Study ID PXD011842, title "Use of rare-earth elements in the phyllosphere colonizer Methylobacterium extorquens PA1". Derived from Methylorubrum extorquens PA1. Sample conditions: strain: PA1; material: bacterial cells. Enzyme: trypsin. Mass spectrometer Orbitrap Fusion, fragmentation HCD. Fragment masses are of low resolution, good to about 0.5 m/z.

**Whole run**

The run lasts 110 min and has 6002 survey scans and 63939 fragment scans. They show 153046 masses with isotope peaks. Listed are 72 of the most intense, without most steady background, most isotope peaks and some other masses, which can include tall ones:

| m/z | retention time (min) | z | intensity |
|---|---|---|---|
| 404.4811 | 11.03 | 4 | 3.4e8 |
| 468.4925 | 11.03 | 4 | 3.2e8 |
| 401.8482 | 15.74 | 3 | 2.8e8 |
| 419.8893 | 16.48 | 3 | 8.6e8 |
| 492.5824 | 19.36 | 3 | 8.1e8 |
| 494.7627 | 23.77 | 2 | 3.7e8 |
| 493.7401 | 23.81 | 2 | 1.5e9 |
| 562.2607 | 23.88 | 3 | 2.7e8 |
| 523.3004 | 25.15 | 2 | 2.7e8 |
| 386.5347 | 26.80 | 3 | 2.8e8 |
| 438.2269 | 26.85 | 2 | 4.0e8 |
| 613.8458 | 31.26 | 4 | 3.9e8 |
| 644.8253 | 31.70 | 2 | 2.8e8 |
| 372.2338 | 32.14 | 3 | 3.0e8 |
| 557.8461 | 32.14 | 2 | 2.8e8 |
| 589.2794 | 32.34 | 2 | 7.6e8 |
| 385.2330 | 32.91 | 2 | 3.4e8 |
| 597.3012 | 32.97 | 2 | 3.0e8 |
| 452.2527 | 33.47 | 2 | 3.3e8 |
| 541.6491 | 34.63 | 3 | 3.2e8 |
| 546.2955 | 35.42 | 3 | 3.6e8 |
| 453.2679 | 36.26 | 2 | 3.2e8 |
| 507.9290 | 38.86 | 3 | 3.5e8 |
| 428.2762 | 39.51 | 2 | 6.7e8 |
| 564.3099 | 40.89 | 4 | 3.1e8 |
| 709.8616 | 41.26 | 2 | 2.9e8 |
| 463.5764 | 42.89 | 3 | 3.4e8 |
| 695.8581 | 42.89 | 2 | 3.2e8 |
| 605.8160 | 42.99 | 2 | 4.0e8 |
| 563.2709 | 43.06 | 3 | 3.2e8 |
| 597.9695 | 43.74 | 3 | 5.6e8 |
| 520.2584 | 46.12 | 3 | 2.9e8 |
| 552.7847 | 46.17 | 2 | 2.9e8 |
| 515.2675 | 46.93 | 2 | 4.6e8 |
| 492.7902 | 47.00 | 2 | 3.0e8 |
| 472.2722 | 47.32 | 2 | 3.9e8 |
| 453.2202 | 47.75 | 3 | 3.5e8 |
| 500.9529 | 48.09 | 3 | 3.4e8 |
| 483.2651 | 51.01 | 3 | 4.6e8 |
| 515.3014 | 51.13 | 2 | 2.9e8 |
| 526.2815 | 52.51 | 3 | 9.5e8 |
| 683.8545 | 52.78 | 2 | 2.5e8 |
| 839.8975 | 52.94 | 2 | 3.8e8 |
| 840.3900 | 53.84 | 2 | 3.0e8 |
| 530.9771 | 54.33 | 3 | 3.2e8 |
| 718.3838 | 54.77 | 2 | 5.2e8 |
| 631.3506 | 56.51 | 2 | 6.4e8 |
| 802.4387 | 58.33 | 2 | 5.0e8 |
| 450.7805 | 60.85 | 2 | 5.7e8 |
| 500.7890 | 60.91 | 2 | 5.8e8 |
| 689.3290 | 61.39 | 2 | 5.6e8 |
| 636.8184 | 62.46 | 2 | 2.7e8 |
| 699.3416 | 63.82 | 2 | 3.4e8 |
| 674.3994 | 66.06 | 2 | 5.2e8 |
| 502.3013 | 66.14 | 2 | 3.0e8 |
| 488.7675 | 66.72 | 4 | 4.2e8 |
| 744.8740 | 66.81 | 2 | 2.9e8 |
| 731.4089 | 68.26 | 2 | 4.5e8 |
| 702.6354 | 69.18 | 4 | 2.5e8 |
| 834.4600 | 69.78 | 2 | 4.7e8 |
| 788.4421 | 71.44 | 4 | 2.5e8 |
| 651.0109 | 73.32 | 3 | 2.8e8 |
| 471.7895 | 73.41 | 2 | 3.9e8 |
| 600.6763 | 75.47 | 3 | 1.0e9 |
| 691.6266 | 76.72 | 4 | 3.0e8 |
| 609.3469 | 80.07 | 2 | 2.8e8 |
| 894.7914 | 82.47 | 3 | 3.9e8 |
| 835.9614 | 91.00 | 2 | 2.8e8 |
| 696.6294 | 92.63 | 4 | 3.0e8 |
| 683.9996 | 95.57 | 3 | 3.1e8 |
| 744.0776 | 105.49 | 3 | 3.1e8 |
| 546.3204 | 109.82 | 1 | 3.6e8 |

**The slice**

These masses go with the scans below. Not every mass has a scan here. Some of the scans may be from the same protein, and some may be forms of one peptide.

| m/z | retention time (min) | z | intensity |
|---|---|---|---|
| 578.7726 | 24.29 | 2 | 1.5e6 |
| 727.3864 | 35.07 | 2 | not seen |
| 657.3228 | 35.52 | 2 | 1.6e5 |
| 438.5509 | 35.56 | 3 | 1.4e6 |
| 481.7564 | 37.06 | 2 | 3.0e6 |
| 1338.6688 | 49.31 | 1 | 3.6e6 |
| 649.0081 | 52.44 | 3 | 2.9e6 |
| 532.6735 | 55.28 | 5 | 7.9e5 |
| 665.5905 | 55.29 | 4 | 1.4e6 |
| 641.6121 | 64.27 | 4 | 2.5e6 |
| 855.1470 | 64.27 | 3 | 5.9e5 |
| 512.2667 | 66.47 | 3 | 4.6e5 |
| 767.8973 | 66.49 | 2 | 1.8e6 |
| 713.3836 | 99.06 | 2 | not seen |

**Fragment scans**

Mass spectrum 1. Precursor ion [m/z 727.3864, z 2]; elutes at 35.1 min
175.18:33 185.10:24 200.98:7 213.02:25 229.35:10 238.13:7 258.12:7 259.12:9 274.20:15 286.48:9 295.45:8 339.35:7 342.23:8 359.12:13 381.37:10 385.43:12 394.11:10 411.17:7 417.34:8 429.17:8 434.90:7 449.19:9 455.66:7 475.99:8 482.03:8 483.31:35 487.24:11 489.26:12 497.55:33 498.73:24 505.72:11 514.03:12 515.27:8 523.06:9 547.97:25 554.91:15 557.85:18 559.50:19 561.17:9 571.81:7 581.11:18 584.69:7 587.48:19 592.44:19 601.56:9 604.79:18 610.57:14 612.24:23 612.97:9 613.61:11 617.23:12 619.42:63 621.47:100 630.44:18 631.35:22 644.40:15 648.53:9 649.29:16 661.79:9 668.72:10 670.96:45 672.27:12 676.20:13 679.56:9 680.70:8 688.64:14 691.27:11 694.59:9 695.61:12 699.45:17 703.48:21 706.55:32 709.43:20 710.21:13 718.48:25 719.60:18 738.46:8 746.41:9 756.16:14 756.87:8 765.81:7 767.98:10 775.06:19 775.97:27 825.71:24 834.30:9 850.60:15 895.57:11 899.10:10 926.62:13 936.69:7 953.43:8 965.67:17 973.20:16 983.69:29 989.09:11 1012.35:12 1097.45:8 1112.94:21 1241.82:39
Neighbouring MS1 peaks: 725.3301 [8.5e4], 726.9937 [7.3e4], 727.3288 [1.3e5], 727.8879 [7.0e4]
Fragment ions:
* 175.18 = y1+
* 559.50 = y5+
* 688.64 = y6+
* 825.71 = y7+
* 926.62 = y8+
* 983.69 = y9+
* 1241.82 = y11+
* 621.47 = y11++
* 670.96 = y12++
* 895.57 = b8+
* 738.46 = a7+
* 718.48 = precursor-H2O++
Best hit: IVEEGTHESLLAR (high, 99%)
Source protein: Putative ABC transporter related, fused ATPase and transmembrane permease domains (TK0001_3513, A0A2N9ARY5, Methylorubrum extorquens)

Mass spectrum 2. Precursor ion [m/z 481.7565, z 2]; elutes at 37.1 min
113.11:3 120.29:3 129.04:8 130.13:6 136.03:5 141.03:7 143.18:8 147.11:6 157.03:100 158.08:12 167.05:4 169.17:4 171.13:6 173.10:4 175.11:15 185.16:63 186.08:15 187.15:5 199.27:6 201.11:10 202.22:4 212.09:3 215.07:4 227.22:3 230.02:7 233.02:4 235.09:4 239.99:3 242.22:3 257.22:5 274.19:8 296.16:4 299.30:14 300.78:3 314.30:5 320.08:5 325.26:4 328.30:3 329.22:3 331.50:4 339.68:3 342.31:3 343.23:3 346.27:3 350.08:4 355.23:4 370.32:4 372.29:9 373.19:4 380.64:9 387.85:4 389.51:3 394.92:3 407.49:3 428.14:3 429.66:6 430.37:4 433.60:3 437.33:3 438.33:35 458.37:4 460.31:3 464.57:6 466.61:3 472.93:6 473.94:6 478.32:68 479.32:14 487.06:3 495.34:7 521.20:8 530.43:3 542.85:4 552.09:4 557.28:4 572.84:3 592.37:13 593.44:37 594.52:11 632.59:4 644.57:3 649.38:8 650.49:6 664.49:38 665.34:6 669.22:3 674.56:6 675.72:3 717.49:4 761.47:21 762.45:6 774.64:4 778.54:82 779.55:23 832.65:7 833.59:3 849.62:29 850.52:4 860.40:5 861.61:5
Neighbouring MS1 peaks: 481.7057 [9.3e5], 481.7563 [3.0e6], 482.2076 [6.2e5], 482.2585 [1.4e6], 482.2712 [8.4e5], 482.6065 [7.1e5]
Fragment ions:
* 175.11 = y1+
* 274.19 = y2+
* 478.32 = y4+
* 593.44 = y5+
* 664.49 = y6+
* 778.54 = y7+
* 849.62 = y8+
* 185.16 = b2+
* 299.30 = b3+
* 370.32 = b4+
* 761.47 = y7-NH3+
* 157.03 = a2+ or y1-H2O+
* 120.29 = imm. F
* 479.32 = y4+ M+1
* 594.52 = y5+ M+1
* 665.34 = y6+ M+1
* 762.45 = y7-NH3+ M+1
* 779.55 = y7+ M+1
* 850.52 = y8+ M+1
Best hit: LANADGFVR (high, 99%)
Source protein: Putative ABC transporter related, fused ATPase and transmembrane permease domains (TK0001_3513, A0A2N9ARY5, Methylorubrum extorquens)

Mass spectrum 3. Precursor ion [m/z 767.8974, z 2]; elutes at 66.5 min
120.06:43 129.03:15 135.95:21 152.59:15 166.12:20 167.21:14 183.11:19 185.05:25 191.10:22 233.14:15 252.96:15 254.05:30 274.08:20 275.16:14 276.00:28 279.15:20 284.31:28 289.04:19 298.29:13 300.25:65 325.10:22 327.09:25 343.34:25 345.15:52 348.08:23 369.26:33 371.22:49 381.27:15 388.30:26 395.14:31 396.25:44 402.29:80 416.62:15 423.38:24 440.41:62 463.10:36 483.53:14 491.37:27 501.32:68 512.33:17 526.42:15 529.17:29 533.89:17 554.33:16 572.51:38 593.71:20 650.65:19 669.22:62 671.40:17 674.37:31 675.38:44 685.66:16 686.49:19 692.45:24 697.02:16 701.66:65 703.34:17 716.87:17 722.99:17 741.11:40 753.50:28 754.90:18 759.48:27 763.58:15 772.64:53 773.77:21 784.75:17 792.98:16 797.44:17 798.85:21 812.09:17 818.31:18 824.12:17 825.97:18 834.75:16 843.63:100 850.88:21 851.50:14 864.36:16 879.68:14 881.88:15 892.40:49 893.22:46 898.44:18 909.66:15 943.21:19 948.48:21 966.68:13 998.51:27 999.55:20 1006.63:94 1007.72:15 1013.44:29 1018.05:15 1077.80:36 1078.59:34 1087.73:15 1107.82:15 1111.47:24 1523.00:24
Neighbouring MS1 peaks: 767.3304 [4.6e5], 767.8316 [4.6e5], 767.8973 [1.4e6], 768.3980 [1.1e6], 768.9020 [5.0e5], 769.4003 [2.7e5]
Fragment ions:
* 274.08 = y2+
* 345.15 = y3+
* 402.29 = y4+
* 501.32 = y5+
* 572.51 = y6+
* 701.66 = y7+
* 772.64 = y8+
* 843.63 = y9+
* 1006.63 = y10+
* 1077.80 = y11+
* 185.05 = b2+
* 300.25 = b3+
* 371.22 = b4+
* 529.17 = b6+
* 692.45 = b7+
* 763.58 = b8+
* 554.33 = y6-H2O+
* 440.41 = b5-H2O+
* 674.37 = b7-H2O+
* 343.34 = a4+
* 773.77 = y8+ M+1
* 1007.72 = y10+ M+1
Best hit: LADASAYAAEAVGAVR (high, 99%)
Source protein: Putative ABC transporter related, fused ATPase and transmembrane permease domains (TK0001_3513, A0A2N9ARY5, Methylorubrum extorquens)

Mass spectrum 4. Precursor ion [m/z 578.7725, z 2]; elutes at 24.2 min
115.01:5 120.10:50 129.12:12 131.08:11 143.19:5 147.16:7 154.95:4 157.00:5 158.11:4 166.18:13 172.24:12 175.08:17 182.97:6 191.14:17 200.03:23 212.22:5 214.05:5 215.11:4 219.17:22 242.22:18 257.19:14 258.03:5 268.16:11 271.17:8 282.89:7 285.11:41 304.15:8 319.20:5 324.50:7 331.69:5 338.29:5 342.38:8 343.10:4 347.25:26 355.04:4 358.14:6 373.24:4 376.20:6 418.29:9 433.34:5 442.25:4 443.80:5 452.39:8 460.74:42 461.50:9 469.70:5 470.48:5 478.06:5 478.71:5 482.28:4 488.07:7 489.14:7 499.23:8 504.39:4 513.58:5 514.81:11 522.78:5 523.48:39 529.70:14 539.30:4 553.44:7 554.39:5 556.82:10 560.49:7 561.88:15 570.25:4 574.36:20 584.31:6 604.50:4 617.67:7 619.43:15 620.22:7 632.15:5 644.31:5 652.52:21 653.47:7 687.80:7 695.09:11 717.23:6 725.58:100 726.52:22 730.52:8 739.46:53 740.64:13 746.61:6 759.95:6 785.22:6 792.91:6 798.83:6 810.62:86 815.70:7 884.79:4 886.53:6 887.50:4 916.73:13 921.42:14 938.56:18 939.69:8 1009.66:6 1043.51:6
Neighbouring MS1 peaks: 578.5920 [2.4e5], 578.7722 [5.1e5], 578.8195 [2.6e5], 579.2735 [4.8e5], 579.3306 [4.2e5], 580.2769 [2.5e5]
Fragment ions:
* 175.08 = y1+
* 338.29 = y2+
* 523.48 = y4+
* 652.52 = y5+
* 739.46 = y6+
* 810.62 = y7+
* 938.56 = y8+
* 1009.66 = y9+
* 219.17 = b2+
* 347.25 = b3+
* 418.29 = b4+
* 921.42 = y8-NH3+
* 730.52 = b7-H2O+
* 191.14 = a2+
* 319.20 = a3+
* 653.47 = y5+ M+1
* 740.64 = y6+ M+1
* 939.69 = y8+ M+1
Best hit: FAQASENAYR (high, 99%)
Source protein: Putative ABC transporter related, fused ATPase and transmembrane permease domains (TK0001_3513, A0A2N9ARY5, Methylorubrum extorquens)

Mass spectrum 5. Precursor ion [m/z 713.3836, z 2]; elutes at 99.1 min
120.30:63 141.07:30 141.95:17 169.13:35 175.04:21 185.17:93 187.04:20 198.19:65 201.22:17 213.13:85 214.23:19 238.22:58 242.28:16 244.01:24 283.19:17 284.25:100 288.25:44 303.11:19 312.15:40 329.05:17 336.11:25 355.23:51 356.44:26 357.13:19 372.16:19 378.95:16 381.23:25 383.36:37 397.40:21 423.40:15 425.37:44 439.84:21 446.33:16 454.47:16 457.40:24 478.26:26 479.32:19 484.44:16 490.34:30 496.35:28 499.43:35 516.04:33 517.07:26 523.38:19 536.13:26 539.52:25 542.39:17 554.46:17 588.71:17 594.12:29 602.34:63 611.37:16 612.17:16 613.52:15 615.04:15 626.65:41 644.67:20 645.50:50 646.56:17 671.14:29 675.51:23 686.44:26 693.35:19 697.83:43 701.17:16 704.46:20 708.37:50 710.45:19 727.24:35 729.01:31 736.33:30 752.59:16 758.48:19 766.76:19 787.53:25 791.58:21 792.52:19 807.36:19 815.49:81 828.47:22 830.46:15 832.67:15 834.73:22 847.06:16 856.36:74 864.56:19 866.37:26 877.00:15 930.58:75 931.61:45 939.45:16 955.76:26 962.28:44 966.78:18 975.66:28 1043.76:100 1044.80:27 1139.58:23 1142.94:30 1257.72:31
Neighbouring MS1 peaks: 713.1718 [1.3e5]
Fragment ions:
* 175.04 = y1+
* 288.25 = y2+
* 645.50 = y5+
* 758.48 = y6+
* 815.49 = y7+
* 930.58 = y8+
* 1043.76 = y9+
* 1142.94 = y10+
* 1257.72 = y11+
* 169.13 = b2+
* 284.25 = b3+
* 383.36 = b4+
* 496.35 = b5+
* 611.37 = b6+
* 478.26 = b5-H2O+
* 141.07 = a2+
* 704.46 = precursor-H2O++
* 646.56 = y5+ M+1
* 931.61 = y8+ M+1
* 1044.80 = y9+ M+1
Best hit: APDVLDGIEEVLR (high, 99%)
Source protein: histidine kinase (BK022_24830, A0A1S1P422, Methylorubrum extorquens)

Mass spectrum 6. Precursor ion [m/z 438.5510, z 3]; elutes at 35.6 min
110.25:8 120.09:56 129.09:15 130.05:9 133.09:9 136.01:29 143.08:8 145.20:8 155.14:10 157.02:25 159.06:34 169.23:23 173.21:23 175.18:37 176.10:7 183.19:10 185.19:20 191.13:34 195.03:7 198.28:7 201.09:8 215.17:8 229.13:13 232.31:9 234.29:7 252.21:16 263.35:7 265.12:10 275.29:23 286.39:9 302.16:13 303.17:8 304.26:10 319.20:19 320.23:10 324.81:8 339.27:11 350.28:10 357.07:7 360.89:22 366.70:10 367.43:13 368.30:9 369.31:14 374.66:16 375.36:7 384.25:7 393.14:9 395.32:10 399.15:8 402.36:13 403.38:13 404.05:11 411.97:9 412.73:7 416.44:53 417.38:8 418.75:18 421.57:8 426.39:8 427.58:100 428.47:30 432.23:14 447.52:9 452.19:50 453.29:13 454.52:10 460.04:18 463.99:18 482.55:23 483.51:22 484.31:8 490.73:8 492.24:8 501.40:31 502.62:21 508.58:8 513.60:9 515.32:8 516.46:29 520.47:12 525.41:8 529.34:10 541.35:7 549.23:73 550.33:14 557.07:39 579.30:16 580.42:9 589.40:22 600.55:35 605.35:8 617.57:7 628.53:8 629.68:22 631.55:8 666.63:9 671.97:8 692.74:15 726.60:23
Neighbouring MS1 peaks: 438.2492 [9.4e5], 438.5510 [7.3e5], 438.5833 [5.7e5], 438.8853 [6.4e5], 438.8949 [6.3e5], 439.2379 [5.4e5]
Fragment ions:
* 175.18 = y1+
* 395.32 = y3+
* 198.28 = y3++
* 452.19 = y4+
* 549.23 = y5+
* 275.29 = y5++
* 350.28 = b3+
* 579.30 = b5+
* 215.17 = y2-NH3+
* 195.03 = b2-H2O+
* 185.19 = a2+
* 136.01 = imm. Y
* 159.06 = imm. W
* 453.29 = y4+ M+1
* 550.33 = y5+ M+1
Best hit: VIHNDWPGYGR (fairly high, 95%)
Source protein: Putative lipopolysaccharide core biosynthesis glycosyl transferase (LpsC-like, kdtX-like) (TK0001_6173, A0A2N9AZH5, Methylorubrum extorquens)

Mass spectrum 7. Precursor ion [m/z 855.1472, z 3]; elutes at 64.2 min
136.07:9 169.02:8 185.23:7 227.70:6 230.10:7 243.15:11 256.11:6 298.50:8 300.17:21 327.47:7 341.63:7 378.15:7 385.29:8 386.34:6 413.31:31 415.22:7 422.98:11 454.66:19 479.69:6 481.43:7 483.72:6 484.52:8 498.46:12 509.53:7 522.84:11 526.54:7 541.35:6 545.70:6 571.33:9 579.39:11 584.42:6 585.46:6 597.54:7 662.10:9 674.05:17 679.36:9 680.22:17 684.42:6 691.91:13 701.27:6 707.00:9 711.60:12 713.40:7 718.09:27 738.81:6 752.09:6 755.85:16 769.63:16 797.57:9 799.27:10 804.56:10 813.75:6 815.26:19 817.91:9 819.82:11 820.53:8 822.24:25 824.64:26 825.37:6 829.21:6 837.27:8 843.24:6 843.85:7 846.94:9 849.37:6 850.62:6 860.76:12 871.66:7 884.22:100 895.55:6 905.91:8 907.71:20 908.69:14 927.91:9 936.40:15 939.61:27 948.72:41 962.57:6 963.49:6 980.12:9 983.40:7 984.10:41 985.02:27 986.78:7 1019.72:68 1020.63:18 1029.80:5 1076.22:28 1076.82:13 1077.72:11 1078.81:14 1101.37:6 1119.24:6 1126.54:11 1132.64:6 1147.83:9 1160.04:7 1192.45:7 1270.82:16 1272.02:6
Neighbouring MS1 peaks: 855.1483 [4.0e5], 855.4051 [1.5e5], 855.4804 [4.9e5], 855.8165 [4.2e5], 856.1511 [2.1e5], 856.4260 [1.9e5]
Fragment ions:
* 711.60 = y7+
* 907.71 = y9+
* 454.66 = y9++
* 1270.82 = y12+
* 679.36 = y13++
* 884.22 = y17++
* 948.72 = y18++
* 984.10 = y19++
* 1076.22 = y21++
* 718.09 = y21+++
* 755.85 = y22+++
* 817.91 = y24+++
* 300.17 = b3+
* 413.31 = b4+
* 526.54 = b5+
* 597.54 = b6+
* 797.57 = b8+
* 1078.81 = b11+
* 829.21 = b16++
* 962.57 = b19++
* 1160.04 = b23++
* 579.39 = b6-H2O+
* 498.46 = a5+
* 908.69 = y9+ M+1
* 1272.02 = y12+ M+1
Best hit: LGEILAAEPAIKSPEHPVALPSPAR (high, 99%)
Source protein: Putative ABC transporter related, fused ATPase and transmembrane permease domains (TK0001_3513, A0A2N9ARY5, Methylorubrum extorquens)

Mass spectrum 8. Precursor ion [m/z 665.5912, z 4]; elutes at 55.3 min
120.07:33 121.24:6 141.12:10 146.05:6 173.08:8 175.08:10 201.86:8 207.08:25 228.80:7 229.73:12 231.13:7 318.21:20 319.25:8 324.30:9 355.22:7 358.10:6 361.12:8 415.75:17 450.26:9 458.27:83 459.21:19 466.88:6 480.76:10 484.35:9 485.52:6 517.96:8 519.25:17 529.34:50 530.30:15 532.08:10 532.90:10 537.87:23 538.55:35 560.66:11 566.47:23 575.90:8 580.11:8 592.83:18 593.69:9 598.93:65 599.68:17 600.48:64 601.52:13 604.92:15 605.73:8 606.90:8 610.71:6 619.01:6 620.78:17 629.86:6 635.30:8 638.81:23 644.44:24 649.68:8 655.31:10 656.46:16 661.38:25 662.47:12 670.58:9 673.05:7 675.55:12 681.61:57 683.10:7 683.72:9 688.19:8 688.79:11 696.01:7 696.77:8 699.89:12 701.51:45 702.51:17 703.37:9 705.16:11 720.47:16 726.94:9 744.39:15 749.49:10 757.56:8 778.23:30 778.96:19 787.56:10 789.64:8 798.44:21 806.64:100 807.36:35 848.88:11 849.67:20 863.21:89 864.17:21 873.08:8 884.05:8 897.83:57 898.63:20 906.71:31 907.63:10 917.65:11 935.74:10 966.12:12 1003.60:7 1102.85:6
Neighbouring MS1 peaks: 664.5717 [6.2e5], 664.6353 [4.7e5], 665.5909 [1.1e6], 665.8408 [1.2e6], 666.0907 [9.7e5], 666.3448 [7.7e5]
Fragment ions:
* 175.08 = y1+
* 361.12 = y3+
* 458.27 = y4+
* 229.73 = y4++
* 529.34 = y5+
* 600.48 = y6+
* 701.51 = y7+
* 935.74 = y9+
* 807.36 = y16++
* 538.55 = y16+++
* 720.47 = b12++
* 778.23 = b13++
* 806.64 = b14++
* 863.21 = b15++
* 906.71 = b16++
* 450.26 = b3-NH3+
* 897.83 = b16-H2O++
* 661.38 = precursor-H2O++++
* 120.07 = imm. F
* 459.21 = y4+ M+1
* 530.30 = y5+ M+1
* 601.52 = y6+ M+1
* 702.51 = y7+ M+1
Best hit: FRYPTRPEHAALDGISFTAAPGER (high, 99%)
Source protein: Putative ABC transporter related, fused ATPase and transmembrane permease domains (TK0001_3513, A0A2N9ARY5, Methylorubrum extorquens)

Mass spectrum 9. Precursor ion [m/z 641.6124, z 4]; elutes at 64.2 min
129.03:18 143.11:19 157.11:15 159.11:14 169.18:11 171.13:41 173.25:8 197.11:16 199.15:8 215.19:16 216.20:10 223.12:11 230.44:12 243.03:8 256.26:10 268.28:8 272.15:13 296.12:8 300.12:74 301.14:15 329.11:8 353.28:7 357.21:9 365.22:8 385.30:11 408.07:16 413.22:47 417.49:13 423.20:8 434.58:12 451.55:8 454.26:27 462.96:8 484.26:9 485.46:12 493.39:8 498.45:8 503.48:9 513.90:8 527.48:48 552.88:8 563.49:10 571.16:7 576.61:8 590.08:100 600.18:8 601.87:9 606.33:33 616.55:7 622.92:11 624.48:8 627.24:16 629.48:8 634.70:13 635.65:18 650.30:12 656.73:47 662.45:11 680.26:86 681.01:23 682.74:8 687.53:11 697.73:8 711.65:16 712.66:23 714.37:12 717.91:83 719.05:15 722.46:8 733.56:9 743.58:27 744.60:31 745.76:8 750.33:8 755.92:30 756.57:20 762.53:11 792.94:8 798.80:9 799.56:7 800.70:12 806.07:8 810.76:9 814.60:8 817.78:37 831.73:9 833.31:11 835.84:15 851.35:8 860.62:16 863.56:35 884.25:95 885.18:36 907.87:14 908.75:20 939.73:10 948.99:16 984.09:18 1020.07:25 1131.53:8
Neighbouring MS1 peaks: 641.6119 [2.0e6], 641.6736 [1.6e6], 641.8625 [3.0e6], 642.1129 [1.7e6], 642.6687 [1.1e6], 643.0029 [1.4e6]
Same neutral mass as scan 7, in a different charge state and at about the same time. Shared peaks include that scan's b3+, b4+, y17++, y19++, y21+++ and y24+++.
Fragment ions:
* 527.48 = y5+
* 743.58 = y14++
* 835.84 = y16++
* 884.25 = y17++
* 590.08 = y17+++
* 984.09 = y19++
* 656.73 = y19+++
* 680.26 = y20+++
* 717.91 = y21+++
* 817.78 = y24+++
* 171.13 = b2+
* 300.12 = b3+
* 413.22 = b4+
* 157.11 = y1-H2O+
* 143.11 = a2+
* 272.15 = a3+
Best hit: LGEILAAEPAIKSPEHPVALPSPAR (high, 99%)
Source protein: Putative ABC transporter related, fused ATPase and transmembrane permease domains (TK0001_3513, A0A2N9ARY5, Methylorubrum extorquens)

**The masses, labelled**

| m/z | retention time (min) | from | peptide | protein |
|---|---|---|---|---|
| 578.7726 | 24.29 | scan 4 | FAQASENAYR | Putative ABC transporter related, fused ATPase and transmembrane permease domains (A0A2N9ARY5) |
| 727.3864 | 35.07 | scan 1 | IVEEGTHESLLAR | Putative ABC transporter related, fused ATPase and transmembrane permease domains (A0A2N9ARY5) |
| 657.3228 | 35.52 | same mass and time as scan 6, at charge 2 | VIHNDWPGYGR | Putative lipopolysaccharide core biosynthesis glycosyl transferase (LpsC-like, kdtX-like) (A0A2N9AZH5) |
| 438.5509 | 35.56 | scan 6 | VIHNDWPGYGR | Putative lipopolysaccharide core biosynthesis glycosyl transferase (LpsC-like, kdtX-like) (A0A2N9AZH5) |
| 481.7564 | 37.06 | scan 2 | LANADGFVR | Putative ABC transporter related, fused ATPase and transmembrane permease domains (A0A2N9ARY5) |
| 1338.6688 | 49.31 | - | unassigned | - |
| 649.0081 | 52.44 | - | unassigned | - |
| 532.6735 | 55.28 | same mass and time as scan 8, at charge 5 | FRYPTRPEHAALDGISFTAAPGER | Putative ABC transporter related, fused ATPase and transmembrane permease domains (A0A2N9ARY5) |
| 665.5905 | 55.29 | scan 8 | FRYPTRPEHAALDGISFTAAPGER | Putative ABC transporter related, fused ATPase and transmembrane permease domains (A0A2N9ARY5) |
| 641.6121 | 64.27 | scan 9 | LGEILAAEPAIKSPEHPVALPSPAR | Putative ABC transporter related, fused ATPase and transmembrane permease domains (A0A2N9ARY5) |
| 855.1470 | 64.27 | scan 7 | LGEILAAEPAIKSPEHPVALPSPAR | Putative ABC transporter related, fused ATPase and transmembrane permease domains (A0A2N9ARY5) |
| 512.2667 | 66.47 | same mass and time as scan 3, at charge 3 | LADASAYAAEAVGAVR | Putative ABC transporter related, fused ATPase and transmembrane permease domains (A0A2N9ARY5) |
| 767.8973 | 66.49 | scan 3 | LADASAYAAEAVGAVR | Putative ABC transporter related, fused ATPase and transmembrane permease domains (A0A2N9ARY5) |
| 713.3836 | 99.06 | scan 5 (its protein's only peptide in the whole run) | APDVLDGIEEVLR | histidine kinase (A0A1S1P422) (rests on one peptide) |

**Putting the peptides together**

- Scans 1, 2, 3, 4, 7, 8 and 9: 6 peptides of Putative ABC transporter related, fused ATPase and transmembrane permease domains (TK0001_3513, A0A2N9ARY5, Methylorubrum extorquens). These scans cover residues 216-231, 246-255, 334-358, 368-391, 475-483 and 575-587 of its 619 residues.